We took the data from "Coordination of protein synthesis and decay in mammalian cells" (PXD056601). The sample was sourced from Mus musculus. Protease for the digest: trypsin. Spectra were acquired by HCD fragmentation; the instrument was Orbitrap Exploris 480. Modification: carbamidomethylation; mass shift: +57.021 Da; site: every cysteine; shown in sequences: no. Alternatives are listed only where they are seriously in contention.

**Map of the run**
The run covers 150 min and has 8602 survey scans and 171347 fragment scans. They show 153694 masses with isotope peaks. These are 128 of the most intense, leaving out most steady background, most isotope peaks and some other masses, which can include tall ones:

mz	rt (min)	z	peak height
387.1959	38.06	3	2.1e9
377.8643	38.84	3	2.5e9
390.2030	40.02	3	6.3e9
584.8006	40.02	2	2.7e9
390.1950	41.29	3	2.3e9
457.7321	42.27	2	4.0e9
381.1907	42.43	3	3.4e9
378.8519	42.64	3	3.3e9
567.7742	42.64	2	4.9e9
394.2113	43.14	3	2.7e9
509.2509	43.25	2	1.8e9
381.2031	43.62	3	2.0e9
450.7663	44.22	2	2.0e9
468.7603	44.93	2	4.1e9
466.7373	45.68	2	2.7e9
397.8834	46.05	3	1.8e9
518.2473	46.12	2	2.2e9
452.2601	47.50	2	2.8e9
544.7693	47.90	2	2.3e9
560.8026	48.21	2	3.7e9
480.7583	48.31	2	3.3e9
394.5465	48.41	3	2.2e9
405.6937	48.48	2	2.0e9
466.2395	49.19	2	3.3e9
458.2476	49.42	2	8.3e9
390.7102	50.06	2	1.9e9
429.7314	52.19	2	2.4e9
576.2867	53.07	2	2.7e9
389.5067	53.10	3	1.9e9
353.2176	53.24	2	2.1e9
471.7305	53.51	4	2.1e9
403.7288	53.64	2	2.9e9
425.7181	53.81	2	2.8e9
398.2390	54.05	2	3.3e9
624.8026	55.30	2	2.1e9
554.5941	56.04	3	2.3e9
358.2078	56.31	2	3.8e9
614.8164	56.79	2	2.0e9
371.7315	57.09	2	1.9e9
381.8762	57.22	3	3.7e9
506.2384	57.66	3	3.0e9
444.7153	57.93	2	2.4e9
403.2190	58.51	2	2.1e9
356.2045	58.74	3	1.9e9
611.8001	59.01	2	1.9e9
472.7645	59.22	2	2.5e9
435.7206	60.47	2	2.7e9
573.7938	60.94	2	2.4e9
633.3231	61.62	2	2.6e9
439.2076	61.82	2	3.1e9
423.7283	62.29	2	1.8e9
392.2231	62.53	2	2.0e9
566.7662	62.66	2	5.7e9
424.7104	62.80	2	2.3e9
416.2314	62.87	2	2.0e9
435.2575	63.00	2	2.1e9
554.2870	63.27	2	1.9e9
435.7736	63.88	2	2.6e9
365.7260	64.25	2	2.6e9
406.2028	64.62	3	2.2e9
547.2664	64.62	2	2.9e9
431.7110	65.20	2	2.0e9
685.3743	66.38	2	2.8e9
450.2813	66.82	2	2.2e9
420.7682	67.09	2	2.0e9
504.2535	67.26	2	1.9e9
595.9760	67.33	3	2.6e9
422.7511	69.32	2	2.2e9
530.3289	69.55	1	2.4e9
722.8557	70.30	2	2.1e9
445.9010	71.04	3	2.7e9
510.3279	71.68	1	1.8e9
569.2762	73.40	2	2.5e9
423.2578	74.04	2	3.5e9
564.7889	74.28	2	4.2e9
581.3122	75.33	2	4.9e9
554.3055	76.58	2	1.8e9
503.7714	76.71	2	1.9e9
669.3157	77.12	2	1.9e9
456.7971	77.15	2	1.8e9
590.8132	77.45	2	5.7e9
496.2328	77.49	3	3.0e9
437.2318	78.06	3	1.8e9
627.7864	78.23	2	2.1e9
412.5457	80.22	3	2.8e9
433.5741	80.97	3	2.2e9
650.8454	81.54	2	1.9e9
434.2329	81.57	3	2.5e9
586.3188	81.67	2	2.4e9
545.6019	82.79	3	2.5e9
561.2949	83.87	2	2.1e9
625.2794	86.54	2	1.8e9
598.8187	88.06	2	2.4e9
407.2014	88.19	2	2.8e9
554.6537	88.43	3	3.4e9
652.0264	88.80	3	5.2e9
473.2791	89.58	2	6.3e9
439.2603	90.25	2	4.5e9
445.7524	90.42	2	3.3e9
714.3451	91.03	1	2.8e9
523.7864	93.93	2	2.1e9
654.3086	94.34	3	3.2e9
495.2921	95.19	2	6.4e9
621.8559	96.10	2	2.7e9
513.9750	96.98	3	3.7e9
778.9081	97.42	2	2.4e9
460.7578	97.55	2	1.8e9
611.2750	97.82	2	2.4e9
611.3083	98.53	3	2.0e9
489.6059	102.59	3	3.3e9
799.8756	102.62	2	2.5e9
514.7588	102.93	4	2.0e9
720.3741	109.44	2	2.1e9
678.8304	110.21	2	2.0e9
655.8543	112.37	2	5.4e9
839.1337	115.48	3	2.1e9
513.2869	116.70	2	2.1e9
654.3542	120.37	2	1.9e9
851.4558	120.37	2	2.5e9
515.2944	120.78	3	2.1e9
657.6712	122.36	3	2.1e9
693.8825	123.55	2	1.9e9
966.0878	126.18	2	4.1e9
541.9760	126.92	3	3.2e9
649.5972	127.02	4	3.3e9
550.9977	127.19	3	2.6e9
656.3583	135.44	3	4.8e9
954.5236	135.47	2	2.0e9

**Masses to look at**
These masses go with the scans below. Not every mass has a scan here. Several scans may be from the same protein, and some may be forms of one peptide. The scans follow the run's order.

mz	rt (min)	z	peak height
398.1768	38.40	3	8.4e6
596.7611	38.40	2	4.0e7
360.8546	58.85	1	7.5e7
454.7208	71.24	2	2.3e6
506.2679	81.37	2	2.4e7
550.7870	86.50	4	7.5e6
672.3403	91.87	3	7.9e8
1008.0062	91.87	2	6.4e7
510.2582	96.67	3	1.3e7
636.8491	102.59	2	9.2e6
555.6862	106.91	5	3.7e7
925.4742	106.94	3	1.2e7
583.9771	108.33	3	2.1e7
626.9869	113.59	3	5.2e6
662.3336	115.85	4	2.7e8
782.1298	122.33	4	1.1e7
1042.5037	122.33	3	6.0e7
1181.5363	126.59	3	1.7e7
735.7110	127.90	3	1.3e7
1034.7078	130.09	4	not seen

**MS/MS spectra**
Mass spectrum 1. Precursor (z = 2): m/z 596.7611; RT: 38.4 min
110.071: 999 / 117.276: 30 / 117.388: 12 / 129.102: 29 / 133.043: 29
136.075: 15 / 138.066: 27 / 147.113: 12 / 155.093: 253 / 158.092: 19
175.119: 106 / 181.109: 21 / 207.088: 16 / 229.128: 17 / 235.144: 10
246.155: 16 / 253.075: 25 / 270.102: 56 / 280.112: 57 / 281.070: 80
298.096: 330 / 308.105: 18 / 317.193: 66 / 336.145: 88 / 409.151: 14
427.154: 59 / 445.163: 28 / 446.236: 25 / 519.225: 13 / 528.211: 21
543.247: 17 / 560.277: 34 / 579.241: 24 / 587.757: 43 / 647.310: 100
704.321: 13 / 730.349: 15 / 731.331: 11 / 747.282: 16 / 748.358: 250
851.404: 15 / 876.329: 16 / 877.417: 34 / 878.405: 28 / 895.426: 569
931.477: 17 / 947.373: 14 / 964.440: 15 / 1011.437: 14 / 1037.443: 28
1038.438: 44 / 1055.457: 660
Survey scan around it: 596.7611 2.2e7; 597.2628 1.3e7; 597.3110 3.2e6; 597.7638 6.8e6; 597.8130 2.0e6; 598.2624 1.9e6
Matched peaks:
110.071,imm. H
133.043,imm. C(cam)
158.092,y1-NH3
175.119,y1
229.128,y2-NH3
246.155,y2
270.102,a2
280.112,internal CF-CO
298.096,b2
308.105,internal CF
317.193,y3
409.151,internal CFT
427.154,b3-H2O
445.163,b3
446.236,y4
519.225,y9-H2O^2
543.247,y5-NH3
560.277,y5
587.757,parent-H2O^2
647.310,y6
730.349,y7-H2O
731.331,y7-NH3
747.282,b6
748.358,y7
876.329,b7
877.417,y8-H2O
878.405,y8-NH3
895.426,y8
947.373,b8
1037.443,y9-H2O
1038.438,y9-NH3
1055.457,y9
Interpretation: HCFTSNEAAR (secure)
Protein: tRNA (guanine(6)-N(2))-methyltransferase THUMP3 (Thumpd3, P97770)

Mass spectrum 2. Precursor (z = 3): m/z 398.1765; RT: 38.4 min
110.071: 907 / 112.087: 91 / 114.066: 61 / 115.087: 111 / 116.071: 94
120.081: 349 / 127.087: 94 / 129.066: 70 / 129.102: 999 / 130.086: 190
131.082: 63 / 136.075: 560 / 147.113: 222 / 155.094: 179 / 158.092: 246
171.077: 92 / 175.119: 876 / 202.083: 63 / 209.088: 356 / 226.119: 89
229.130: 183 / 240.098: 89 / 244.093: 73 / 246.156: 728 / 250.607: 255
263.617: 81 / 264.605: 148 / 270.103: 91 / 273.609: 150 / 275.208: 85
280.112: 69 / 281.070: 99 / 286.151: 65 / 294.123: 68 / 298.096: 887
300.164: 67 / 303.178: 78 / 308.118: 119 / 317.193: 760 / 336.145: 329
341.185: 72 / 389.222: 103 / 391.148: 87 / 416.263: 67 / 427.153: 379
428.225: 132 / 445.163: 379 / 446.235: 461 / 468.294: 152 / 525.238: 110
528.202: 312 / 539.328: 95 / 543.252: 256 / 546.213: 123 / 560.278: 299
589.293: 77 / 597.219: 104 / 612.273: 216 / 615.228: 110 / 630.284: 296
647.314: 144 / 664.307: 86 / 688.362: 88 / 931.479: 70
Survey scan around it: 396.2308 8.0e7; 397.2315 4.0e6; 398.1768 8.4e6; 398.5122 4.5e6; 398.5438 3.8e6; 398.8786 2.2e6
Same neutral mass as scan 1, in a different charge state and at about the same time. The peaks in common include that scan's b2, b3, y1, y2, y3, y4, y5 and y6.
Matched peaks:
110.071,imm. H
112.087,imm. R-NH3
120.081,imm. F
158.092,y1-NH3
175.119,y1
202.083,internal SN
229.130,y2-NH3
244.093,internal NE
246.156,y2
264.605,b4-H2O^2
270.103,a2
273.609,b4^2
298.096,b2
300.164,y3-NH3
308.118,b5-H2O^2
317.193,y3
427.153,b3-H2O
428.225,y4-H2O
445.163,b3
446.235,y4
528.202,b4-H2O
543.252,y5-NH3
546.213,b4
560.278,y5
615.228,b5-H2O
630.284,y6-NH3
647.314,y6
Interpretation: HCFTSNEAAR (secure)
Protein: tRNA (guanine(6)-N(2))-methyltransferase THUMP3 (Thumpd3, P97770)

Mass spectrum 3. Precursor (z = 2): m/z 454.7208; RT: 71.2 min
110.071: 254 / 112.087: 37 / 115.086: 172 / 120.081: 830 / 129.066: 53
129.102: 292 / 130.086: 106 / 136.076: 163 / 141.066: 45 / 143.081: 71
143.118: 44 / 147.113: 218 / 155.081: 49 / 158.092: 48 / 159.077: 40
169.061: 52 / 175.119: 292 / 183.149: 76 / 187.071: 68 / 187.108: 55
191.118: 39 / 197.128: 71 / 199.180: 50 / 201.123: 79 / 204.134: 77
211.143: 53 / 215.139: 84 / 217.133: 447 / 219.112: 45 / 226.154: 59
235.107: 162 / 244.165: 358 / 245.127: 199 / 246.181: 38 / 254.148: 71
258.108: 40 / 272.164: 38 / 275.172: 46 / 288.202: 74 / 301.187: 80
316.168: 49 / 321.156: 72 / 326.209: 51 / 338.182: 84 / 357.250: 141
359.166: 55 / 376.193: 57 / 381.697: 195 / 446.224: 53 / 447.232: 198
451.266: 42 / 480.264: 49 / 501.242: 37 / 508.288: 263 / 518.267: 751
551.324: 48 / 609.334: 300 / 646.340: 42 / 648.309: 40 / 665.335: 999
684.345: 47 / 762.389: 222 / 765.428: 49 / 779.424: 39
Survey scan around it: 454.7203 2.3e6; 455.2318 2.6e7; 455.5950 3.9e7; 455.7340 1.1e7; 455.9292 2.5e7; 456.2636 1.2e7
Matched peaks:
120.081,imm. F
129.102,y1-H2O
130.086,y1-NH3
147.113,y1
187.108,y2-NH3
204.134,y2
235.107,a2
275.172,y3
646.340,y6
Interpretation: DFEELAGK (probable)
Protein: tRNA (guanine(6)-N(2))-methyltransferase THUMP3 (Thumpd3, P97770)

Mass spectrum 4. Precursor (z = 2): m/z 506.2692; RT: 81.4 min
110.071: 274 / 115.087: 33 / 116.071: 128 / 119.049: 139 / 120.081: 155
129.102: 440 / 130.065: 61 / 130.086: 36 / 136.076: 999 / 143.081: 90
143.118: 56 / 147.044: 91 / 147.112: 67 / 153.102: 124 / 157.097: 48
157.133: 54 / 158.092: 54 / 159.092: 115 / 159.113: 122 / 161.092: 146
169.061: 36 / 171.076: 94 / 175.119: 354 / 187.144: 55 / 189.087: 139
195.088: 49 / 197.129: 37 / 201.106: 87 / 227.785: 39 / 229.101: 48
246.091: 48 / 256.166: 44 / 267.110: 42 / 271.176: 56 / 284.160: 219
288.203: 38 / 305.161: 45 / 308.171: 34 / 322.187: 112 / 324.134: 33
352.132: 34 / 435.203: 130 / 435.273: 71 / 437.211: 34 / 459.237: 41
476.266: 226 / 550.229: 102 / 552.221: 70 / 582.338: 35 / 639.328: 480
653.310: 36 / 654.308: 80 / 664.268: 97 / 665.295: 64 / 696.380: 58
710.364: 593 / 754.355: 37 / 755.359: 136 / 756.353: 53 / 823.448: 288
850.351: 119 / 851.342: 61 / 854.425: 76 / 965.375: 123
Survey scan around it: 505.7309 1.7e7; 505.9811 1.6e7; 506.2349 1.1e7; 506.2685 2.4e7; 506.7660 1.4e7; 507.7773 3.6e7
Matched peaks:
136.076,imm. Y
158.092,y1-NH3
161.092,a2
171.076,b2-H2O
175.119,y1
189.087,b2
271.176,y2-NH3
284.160,b3-H2O
288.203,y2
352.132,internal YGM
459.237,y4-NH3
476.266,y4
639.328,y5
710.364,y6
823.448,y7
Interpretation: STLAYGMLR (secure)
Protein: tRNA (guanine(6)-N(2))-methyltransferase THUMP3 (Thumpd3, P97770)
Apparently also in the isolation window: YPMEHGIVKDWNDMER, 4+, precursor 505.73. Ions: y3 435.203, y4 550.229, y5 664.268, y6 850.351, y7 965.375

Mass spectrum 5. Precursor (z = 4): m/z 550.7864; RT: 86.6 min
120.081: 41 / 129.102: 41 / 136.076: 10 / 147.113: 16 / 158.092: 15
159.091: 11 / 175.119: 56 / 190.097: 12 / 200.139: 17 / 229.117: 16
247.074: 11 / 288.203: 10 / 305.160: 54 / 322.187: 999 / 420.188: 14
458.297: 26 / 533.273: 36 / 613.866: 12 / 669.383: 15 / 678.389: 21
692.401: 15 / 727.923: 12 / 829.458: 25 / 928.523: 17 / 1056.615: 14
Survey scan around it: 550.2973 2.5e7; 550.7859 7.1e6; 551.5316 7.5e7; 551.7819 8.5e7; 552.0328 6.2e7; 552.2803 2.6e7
Matched peaks:
129.102,y1-H2O
147.113,y1
159.091,imm. W
200.139,a2
Interpretation: NLEPEWAAAATEVKEQTKGK (uncertain)
Protein: Protein disulfide-isomerase A6 (Pdia6, Q922R8), if the peptide is right
Apparently also in the isolation window: MDSTANEVEAVKVHSFPTLK, 4+, precursor 551.53. Ions: b2 247.074, y4 458.297, y6 692.401, y7 829.458, y8 928.523, y9 1056.615

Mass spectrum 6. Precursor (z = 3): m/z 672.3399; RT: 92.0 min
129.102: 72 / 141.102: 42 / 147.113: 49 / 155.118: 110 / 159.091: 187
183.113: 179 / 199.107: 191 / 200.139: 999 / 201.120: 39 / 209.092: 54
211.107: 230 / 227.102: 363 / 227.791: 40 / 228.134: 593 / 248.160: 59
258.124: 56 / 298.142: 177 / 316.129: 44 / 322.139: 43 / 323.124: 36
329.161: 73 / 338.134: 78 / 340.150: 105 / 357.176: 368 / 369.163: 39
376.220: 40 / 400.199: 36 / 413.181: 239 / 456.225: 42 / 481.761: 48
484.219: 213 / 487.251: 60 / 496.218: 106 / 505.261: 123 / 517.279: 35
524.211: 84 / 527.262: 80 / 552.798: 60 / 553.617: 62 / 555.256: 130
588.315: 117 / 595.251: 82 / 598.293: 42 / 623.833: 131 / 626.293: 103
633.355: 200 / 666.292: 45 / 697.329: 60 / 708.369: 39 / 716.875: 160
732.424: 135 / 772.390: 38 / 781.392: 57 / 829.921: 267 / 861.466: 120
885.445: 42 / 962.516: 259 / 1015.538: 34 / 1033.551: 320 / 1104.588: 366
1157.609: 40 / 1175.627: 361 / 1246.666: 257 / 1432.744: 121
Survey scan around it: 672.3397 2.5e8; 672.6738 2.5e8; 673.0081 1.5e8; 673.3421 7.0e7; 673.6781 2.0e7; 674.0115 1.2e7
Matched peaks:
129.102,y1-H2O
147.113,y1
159.091,imm. W
199.107,internal EP-CO
200.139,a2
209.092,internal EP-H2O
211.107,b2-NH3
227.102,internal EP
228.134,b2
248.160,y2
258.124,internal WA
316.129,internal EW
329.161,internal WAA
340.150,b3-NH3
357.176,b3
376.220,y3
400.199,internal WAAA
413.181,internal PEW
481.761,y8^2
484.219,internal PEWA
487.251,y4-H2O
505.261,y4
517.279,y9^2
552.798,y10^2
553.617,y15^3
555.256,internal PEWAA
588.315,y11^2
623.833,y12^2
626.293,internal PEWAAA
633.355,y5
716.875,y13^2
732.424,y6
772.390,y14-H2O^2
781.392,y14^2
829.921,y15^2
861.466,y7
885.445,y16-H2O^2
962.516,y8
1015.538,y9-H2O
1033.551,y9
1104.588,y10
1157.609,y11-H2O
1175.627,y11
1246.666,y12
1432.744,y13
Interpretation: NLEPEWAAAATEVKEQTK (secure)
Protein: Protein disulfide-isomerase A6 (Pdia6, Q922R8)

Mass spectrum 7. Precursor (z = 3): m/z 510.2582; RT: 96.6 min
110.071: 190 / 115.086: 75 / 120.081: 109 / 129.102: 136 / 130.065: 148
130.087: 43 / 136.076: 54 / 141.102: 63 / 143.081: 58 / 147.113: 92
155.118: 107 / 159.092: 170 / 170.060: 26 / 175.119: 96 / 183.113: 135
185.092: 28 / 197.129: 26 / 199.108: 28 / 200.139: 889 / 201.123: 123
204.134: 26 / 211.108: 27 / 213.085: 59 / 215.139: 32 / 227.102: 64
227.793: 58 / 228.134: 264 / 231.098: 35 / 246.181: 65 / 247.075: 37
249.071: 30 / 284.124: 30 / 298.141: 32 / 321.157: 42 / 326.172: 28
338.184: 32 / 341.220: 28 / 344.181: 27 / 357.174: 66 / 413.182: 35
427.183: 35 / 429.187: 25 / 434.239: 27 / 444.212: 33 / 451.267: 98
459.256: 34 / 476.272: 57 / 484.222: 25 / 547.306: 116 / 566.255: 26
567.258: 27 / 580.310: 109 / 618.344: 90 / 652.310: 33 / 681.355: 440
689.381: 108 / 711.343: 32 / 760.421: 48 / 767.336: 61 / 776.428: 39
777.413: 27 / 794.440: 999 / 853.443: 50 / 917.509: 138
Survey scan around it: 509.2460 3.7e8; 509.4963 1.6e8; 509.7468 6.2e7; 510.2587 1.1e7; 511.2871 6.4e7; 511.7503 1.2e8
Against scan 6, the neutral mass is about 486.25 Da lighter. The peaks in common include scan 6's b2, b3 and y1. Shifted by that mass: scan 6's y6 to 246.181 (y2 here), y8 to 476.272 (y4 here), y9 to 547.306 (y5 here), y10 to 618.344 (y6 here), y11 to 689.381 (y7 here).
Matched peaks:
129.102,y1-H2O
130.087,y1-NH3
147.113,y1
159.092,imm. W
200.139,a2
211.108,b2-NH3
228.134,b2
246.181,y2
357.174,b3
413.182,internal PEW
476.272,y4
484.222,internal PEWA
547.306,y5
618.344,y6
689.381,y7
760.421,y8
Interpretation: NLEPEWAAAATEVK (secure)
Protein: Protein disulfide-isomerase A6 (Pdia6, Q922R8)

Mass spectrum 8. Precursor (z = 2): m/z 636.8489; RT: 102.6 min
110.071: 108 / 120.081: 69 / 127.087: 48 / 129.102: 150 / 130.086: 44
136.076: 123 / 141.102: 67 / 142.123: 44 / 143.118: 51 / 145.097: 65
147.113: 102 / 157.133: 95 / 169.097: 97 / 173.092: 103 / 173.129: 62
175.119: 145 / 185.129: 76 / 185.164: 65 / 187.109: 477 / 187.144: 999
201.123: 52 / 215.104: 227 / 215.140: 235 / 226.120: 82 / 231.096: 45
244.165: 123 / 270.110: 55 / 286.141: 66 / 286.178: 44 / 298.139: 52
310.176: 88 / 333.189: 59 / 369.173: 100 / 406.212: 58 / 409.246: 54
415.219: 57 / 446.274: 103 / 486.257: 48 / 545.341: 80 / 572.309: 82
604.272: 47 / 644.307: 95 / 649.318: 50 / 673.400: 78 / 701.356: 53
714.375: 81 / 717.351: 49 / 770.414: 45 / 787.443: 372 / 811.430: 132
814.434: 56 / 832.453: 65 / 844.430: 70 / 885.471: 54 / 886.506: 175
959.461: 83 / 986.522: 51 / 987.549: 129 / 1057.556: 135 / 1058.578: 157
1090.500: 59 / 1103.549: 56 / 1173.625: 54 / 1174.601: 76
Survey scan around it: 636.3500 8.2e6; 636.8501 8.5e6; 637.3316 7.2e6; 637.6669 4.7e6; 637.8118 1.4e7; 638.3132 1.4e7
Matched peaks:
175.119,y1
187.109,a2
215.104,b2
286.141,b3
333.189,y3
369.173,b4-H2O
446.274,y4
486.257,b5
545.341,y5
673.400,y6
770.414,y7-NH3
787.443,y7
886.506,y8
987.549,y9
1173.625,y11
Interpretation: VDATVNQVLASR (secure)
Protein: Protein disulfide-isomerase A6 (Pdia6, Q922R8)

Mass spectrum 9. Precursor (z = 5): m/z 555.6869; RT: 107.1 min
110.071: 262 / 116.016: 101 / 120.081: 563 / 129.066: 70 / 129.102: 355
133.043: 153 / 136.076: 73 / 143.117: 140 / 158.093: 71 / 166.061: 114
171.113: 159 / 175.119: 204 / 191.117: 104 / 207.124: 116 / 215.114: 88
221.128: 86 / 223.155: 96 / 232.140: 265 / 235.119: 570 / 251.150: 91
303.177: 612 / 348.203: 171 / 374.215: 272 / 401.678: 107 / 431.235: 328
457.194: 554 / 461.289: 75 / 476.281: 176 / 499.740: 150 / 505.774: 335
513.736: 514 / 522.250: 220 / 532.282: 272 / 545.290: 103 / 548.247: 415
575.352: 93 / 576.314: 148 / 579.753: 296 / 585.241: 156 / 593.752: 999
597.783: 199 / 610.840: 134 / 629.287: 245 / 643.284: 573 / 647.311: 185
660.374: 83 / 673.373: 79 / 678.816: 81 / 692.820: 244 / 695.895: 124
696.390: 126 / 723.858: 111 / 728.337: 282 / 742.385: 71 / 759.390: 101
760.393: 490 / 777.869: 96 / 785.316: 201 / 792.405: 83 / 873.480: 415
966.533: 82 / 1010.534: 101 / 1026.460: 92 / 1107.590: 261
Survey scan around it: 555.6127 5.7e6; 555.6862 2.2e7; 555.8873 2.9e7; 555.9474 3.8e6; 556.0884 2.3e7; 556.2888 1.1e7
Matched peaks:
110.071,imm. H
129.066,internal GA
133.043,imm. C(cam)
143.117,internal VA-CO
158.093,y1-NH3
171.113,internal VA
175.119,y1
207.124,internal PH-CO
215.114,y2-NH3
223.155,internal HI-CO
232.140,y2
235.119,internal PH
251.150,internal HI
303.177,y3
348.203,internal LPH
374.215,y4
431.235,y5
457.194,b7^2
461.289,internal LPHI
505.774,y10^2
513.736,b8^2
532.282,y6
545.290,y11-H2O^2
576.314,internal PHILD
585.241,b9-NH3^2
593.752,b9^2
610.840,y12^2
643.284,b10^2
647.311,y7
660.374,y13^2
692.820,b11^2
695.895,y14^2
696.390,y14^2 isotope
728.337,b12^2
742.385,y8-H2O
760.393,y8
777.869,b13^2
785.316,b6
873.480,y9
1010.534,y10
1026.460,b8
1107.590,y11
Interpretation: KTCEEHQLCVVAVLPHILDTGAAGR (secure)
Protein: Protein disulfide-isomerase A6 (Pdia6, Q922R8)

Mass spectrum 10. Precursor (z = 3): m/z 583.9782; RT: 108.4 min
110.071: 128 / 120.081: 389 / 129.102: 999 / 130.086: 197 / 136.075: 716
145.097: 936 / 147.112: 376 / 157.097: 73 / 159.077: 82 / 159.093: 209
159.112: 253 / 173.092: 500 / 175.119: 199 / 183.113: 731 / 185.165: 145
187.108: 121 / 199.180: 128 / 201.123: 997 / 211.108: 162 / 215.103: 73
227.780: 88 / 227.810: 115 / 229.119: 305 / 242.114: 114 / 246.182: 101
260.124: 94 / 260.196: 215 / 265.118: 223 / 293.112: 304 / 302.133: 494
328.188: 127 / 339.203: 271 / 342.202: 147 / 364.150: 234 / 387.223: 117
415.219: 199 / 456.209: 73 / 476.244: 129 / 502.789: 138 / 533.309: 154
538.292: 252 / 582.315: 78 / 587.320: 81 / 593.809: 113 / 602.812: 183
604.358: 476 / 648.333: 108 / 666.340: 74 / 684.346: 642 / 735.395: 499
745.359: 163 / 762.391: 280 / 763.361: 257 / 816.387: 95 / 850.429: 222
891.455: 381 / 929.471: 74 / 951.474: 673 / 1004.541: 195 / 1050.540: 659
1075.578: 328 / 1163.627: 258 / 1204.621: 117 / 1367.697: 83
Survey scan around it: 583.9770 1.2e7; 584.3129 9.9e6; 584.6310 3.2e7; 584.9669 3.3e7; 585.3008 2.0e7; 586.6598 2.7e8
Matched peaks:
120.081,imm. F
145.097,a2
173.092,b2
175.119,y1
242.114,b3-H2O
260.124,b3
302.133,internal SVD
328.188,internal VDI
342.202,internal DII
415.219,internal SVDI
456.209,b5-H2O
476.244,y8^2
582.315,y10^2
604.358,y5
735.395,y6
850.429,y7
951.474,y8
1050.540,y9
1163.627,y10
Interpretation: TASVDIIVTDMPFGKR (secure)
Protein: tRNA (guanine(6)-N(2))-methyltransferase THUMP3 (Thumpd3, P97770)
Apparently also in the isolation window: EVGVYEALKDDSWLK, 3+, precursor 584.63. Ions: y1 147.112, b2 229.119, y2 260.196, y4 533.309, y5 648.333, y6 763.361, y7 891.455, y8 1004.541, y9 1075.578, y10 1204.621

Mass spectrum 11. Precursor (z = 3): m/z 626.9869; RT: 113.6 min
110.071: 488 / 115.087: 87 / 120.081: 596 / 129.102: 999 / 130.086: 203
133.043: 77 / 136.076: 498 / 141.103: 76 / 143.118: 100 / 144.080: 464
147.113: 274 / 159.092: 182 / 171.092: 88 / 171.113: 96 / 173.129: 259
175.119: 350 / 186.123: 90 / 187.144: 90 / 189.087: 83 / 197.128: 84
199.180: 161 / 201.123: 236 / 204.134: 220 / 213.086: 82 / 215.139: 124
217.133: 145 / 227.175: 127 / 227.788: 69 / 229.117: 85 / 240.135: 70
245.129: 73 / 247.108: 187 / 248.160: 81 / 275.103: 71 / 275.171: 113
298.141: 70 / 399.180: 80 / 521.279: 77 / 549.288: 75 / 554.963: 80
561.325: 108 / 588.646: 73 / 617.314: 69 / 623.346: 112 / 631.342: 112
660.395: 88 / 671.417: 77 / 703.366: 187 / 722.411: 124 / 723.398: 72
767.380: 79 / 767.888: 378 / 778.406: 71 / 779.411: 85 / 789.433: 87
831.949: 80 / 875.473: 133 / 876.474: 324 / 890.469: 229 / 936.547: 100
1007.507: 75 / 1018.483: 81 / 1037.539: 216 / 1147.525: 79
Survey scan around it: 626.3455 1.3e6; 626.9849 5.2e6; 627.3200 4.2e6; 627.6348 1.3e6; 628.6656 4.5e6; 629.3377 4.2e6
Against scan 3, this peptide measures about 970.51 Da heavier. Shared peaks include that scan's y1, y2 and y3.
Matched peaks:
120.081,imm. F
129.102,y1-H2O
130.086,y1-NH3
147.113,y1
186.123,y2-H2O
189.087,a2
204.134,y2
275.171,y3
554.963,y14^3
588.646,y15^3
617.314,b10^2
703.366,y12^2
767.888,y13^2
831.949,y14^2
Interpretation: DTKEEVLRDFEELAGK (probable)
Protein: tRNA (guanine(6)-N(2))-methyltransferase THUMP3 (Thumpd3, P97770)

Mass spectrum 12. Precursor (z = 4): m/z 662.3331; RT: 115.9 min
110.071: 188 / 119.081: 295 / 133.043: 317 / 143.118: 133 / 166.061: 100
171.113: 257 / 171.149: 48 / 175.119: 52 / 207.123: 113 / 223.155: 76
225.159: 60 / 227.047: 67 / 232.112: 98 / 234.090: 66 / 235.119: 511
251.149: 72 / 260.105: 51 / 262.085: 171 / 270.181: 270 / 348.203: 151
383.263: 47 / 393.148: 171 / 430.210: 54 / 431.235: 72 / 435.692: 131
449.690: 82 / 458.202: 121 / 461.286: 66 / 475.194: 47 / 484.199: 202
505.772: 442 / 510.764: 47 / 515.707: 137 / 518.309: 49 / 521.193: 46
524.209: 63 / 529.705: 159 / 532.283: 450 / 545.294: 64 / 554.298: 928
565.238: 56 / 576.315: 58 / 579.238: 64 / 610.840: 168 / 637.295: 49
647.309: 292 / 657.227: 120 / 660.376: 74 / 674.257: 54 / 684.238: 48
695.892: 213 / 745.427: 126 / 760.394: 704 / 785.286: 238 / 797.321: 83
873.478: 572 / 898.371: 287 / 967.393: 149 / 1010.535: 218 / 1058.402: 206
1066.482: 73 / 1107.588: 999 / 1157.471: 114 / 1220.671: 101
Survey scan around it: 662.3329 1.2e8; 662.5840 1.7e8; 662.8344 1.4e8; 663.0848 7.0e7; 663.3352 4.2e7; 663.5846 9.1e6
Against scan 9, the neutral mass is about 128.09 Da lighter. Shared peaks include that scan's y8, y9, y10, y10^2, y11, y12^2, y13^2 and y14^2. Shifted by that mass, divided by the ion's charge: scan 9's b6 to 657.227 (b5 here), b7^2 to 393.148 (b6^2 here), b8 to 898.371 (b7 here), b8^2 to 449.690 (b7^2 here), b9^2 to 529.705 (b8^2 here).
Matched peaks:
110.071,imm. H
133.043,imm. C(cam)
143.118,internal VA-CO
171.113,internal VA
175.119,y1
207.123,internal PH-CO
223.155,internal HI-CO
232.112,internal CV-CO
234.090,a2
235.119,internal PH
251.149,internal HI
260.105,internal CV
262.085,b2
270.181,internal VVA
348.203,internal LPH
383.263,internal VAVL
393.148,b6^2
430.210,internal CVVA
431.235,y5
449.690,b7^2
461.286,internal LPHI
505.772,y10^2
521.193,b8-NH3^2
524.209,internal EEHQ
529.705,b8^2
532.283,y6
545.294,y11-H2O^2
554.298,y11^2
576.315,internal PHILD
579.238,b9^2
610.840,y12^2
647.309,y7
657.227,b5
660.376,y13^2
695.892,y14^2
745.427,y15^2
760.394,y8
785.286,b6
873.478,y9
898.371,b7
1010.535,y10
1058.402,b8
1107.588,y11
1157.471,b9
1220.671,y12
Interpretation: TCEEHQLCVVAVLPHILDTGAAGR (secure)
Protein: Protein disulfide-isomerase A6 (Pdia6, Q922R8)

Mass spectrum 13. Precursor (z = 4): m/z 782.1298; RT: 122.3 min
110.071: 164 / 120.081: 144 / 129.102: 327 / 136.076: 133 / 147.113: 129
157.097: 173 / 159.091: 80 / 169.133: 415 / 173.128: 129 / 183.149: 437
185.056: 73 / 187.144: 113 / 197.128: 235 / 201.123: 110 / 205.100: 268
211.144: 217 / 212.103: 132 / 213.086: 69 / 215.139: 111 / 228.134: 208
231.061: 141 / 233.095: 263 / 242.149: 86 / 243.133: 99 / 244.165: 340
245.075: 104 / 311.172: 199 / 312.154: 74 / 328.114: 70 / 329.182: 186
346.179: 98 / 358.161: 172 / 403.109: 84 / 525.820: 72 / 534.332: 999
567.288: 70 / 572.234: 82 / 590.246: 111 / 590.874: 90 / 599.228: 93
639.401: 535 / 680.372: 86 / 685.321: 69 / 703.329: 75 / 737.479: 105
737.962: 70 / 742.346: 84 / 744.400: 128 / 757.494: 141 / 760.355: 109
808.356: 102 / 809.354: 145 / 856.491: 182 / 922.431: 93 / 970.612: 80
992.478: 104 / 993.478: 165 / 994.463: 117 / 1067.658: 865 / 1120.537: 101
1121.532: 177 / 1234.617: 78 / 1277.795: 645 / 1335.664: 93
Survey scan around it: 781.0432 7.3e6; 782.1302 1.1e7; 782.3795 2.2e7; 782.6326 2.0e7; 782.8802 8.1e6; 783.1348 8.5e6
Matched peaks:
129.102,y1-H2O
147.113,y1
169.133,internal PV-CO
183.149,internal PL-CO
197.128,internal PV
205.100,a2
211.144,internal PL
212.103,internal PN
213.086,internal DP
215.139,internal LE-CO
231.061,internal DD
233.095,b2
243.133,internal LE
245.075,internal ED
311.172,internal PNV
312.154,internal DPV
328.114,internal DDP
346.179,b3
358.161,internal LED
403.109,internal GDDD
525.820,y10-NH3^2
534.332,y10^2
567.288,internal PNVNAA
572.234,b5-H2O
590.246,b5
590.874,y11^2
639.401,y12^2
685.321,b6-H2O
703.329,b6
742.346,b7-H2O
757.494,y7
760.355,b7
970.612,y9
1067.658,y10
1277.795,y12
Interpretation: TMLEDLGMDDEGDDDPVPLPNVNAAILKK (probable)
Protein: S-phase kinase-associated protein 1 (Skp1, Q9WTX5)

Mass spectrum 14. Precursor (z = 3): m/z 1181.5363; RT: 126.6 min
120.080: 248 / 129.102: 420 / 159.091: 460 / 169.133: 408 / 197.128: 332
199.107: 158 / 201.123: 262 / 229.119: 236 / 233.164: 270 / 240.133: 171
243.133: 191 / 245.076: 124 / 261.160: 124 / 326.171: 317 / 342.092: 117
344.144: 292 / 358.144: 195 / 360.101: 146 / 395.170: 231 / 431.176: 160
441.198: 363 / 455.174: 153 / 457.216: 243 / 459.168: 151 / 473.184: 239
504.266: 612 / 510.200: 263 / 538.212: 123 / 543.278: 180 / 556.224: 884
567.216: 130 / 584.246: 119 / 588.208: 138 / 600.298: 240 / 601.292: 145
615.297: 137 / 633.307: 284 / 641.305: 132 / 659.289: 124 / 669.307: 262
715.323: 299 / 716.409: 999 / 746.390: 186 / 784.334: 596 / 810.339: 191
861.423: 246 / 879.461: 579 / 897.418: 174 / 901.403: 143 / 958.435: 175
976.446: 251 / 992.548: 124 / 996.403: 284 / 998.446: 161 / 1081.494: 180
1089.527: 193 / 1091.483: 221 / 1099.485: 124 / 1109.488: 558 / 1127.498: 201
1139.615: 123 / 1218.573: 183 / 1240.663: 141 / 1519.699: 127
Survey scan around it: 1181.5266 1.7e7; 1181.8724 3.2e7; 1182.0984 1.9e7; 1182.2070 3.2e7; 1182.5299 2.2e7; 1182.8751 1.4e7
Matched peaks:
159.091,imm. W
199.107,a2
243.133,y2-H2O
326.171,internal PVE
342.092,internal EDD-H2O
344.144,internal VED
360.101,internal EDD
395.170,b3-H2O
431.176,internal DLSD
441.198,internal PVED
459.168,internal VEDD
473.184,internal EDDI
504.266,y4
510.200,b4-H2O
556.224,internal PVEDD
567.216,b5-H2O
615.297,y5-H2O
633.307,y5
669.307,internal PVEDDI
746.390,y6
810.339,b7-H2O
861.423,y7
958.435,y8-H2O
976.446,y8
996.403,b9-H2O
1089.527,y9
1109.488,b10-H2O
1127.498,b10
1218.573,y10
1519.699,y13
Interpretation: EPWDGKDGELPVEDDIDLSDVELDDLEKDEL (probable)
Protein: Protein disulfide-isomerase A6 (Pdia6, Q922R8)
Apparently also in the isolation window: FISGSMAGATAQTFIYPMEVLK, 2+, precursor 1181.60. Ions: b2 261.160, y7 879.461, y8 992.548, y9 1139.615, y10 1240.663

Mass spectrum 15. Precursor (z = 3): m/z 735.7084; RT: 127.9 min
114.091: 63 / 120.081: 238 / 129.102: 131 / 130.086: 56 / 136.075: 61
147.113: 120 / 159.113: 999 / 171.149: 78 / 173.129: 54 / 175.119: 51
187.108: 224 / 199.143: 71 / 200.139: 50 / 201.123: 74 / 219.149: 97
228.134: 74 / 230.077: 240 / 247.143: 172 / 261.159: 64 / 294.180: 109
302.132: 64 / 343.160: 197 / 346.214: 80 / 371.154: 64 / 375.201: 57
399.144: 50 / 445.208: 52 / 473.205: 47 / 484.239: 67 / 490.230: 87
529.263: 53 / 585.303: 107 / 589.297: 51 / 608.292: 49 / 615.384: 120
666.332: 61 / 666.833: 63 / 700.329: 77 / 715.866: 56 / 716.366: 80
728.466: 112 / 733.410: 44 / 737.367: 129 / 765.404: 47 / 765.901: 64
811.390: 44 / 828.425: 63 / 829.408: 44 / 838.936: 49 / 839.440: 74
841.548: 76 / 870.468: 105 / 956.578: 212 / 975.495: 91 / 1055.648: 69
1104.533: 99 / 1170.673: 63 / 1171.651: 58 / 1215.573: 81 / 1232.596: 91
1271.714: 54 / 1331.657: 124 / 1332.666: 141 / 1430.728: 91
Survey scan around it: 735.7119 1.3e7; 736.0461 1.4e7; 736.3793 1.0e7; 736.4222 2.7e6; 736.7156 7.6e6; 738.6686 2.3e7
Matched peaks:
120.081,imm. F
129.102,y1-H2O
130.086,y1-NH3
136.075,imm. Y
147.113,y1
159.113,a2
171.149,internal VV-CO
187.108,b2
199.143,internal VV
200.139,internal NL-CO
219.149,internal FV-CO
228.134,internal NL
230.077,internal DN
247.143,internal FV
261.159,internal LF
294.180,y2
302.132,b3
343.160,internal DNL
346.214,internal FVV
375.201,internal NLF
399.144,b4-NH3
490.230,internal DNLF
529.263,b5
585.303,y4
608.292,y9-NH3^2
666.332,y10^2
666.833,y10^2 isotope
700.329,y5
715.866,y11^2
716.366,y11^2 isotope
765.404,y12^2
765.901,y12^2 isotope
811.390,y6-NH3
828.425,y6
838.936,y13^2
839.440,y13^2 isotope
975.495,y7
1104.533,y8
1215.573,y9-NH3
1232.596,y9
1331.657,y10
1332.666,y10 isotope
1430.728,y11
Interpretation: SVDNLFVVVQEFKDYQFK (secure)
Protein: tRNA (guanine(6)-N(2))-methyltransferase THUMP3 (Thumpd3, P97770)

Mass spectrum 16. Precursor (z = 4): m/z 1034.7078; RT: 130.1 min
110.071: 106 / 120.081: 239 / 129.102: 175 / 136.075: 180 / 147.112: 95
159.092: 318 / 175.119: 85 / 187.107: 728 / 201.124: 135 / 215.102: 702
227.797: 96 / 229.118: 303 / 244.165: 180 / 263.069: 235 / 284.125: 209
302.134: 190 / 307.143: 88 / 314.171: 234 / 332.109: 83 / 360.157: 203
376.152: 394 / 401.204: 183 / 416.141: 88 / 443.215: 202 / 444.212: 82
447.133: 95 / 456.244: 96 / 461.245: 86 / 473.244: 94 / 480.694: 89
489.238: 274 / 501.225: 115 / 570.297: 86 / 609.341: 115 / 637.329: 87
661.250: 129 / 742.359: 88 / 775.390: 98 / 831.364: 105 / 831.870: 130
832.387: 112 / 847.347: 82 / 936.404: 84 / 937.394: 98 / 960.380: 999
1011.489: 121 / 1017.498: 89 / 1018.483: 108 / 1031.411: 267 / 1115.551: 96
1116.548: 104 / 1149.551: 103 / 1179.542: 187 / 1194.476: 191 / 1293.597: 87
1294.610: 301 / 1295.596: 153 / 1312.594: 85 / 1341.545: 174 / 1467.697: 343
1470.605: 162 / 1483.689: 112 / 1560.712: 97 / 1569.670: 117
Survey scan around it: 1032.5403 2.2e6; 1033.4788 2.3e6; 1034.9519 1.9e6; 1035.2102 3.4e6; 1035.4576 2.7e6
Matched peaks:
110.071,imm. H
120.081,imm. F
129.102,y1-H2O
136.075,imm. Y
147.112,y1
159.092,imm. W
187.107,a2
201.124,internal VE-CO
215.102,b2
229.118,internal VE
307.143,y2
314.171,b3
332.109,internal TDD
360.157,internal MVE
443.215,b4
447.133,internal DSED
480.694,y7^2
501.225,y4
661.250,y5
960.380,y7
1018.483,b18^2
1031.411,y8
1194.476,y9
1341.545,y10
1470.605,y11
1569.670,y12
Interpretation: DVVELTDDTFDKNVLDSEDVWMVEFYAPW[+15.9949]CGHCK (favoured) or DVVELTDDTFDKNVLDSEDVWMVEFYAP[+15.9949]WCGHCK (outside chance)
The peaks do not settle the modification site.
Protein: Protein disulfide-isomerase A6 (Pdia6, Q922R8)

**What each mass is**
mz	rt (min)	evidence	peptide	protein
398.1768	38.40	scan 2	HCFTSNEAAR	Thumpd3
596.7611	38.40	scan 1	HCFTSNEAAR	Thumpd3
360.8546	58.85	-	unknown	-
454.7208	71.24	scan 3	DFEELAGK	Thumpd3
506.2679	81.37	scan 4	STLAYGMLR	Thumpd3
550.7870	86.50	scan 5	NLEPEWAAAATEVKEQTKGK (uncertain)	Pdia6, if the peptide is right
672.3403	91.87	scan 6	NLEPEWAAAATEVKEQTK	Pdia6
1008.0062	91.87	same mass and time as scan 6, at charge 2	NLEPEWAAAATEVKEQTK	Pdia6
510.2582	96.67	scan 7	NLEPEWAAAATEVK	Pdia6
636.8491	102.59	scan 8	VDATVNQVLASR	Pdia6
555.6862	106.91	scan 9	KTCEEHQLCVVAVLPHILDTGAAGR	Pdia6
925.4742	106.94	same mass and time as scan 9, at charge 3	KTCEEHQLCVVAVLPHILDTGAAGR	Pdia6
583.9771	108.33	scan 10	TASVDIIVTDMPFGKR	Thumpd3
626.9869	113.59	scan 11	DTKEEVLRDFEELAGK	Thumpd3
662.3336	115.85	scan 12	TCEEHQLCVVAVLPHILDTGAAGR	Pdia6
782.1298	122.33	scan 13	TMLEDLGMDDEGDDDPVPLPNVNAAILKK	Skp1
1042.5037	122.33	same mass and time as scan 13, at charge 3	TMLEDLGMDDEGDDDPVPLPNVNAAILKK	Skp1
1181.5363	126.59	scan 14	EPWDGKDGELPVEDDIDLSDVELDDLEKDEL	Pdia6
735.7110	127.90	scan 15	SVDNLFVVVQEFKDYQFK	Thumpd3
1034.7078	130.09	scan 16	DVVELTDDTFDKNVLDSEDVWMVEFYAPW[+15.9949]CGHCK (site uncertain)	Pdia6

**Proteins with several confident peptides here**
- Scans 1, 2, 3, 4, 10, 11 and 15: 6 peptides of tRNA (guanine(6)-N(2))-methyltransferase THUMP3 (Thumpd3, P97770). These scans cover residues 92-125, 240-249, 307-315 and 399-414 of its 505 residues.
- Scans 6, 7, 8, 9, 12, 14 and 16: 7 peptides of Protein disulfide-isomerase A6 (Pdia6, Q922R8). These scans cover residues 161-212, 220-231, 289-313 and 410-440 of its 440 residues. Scan 5 may belong here too.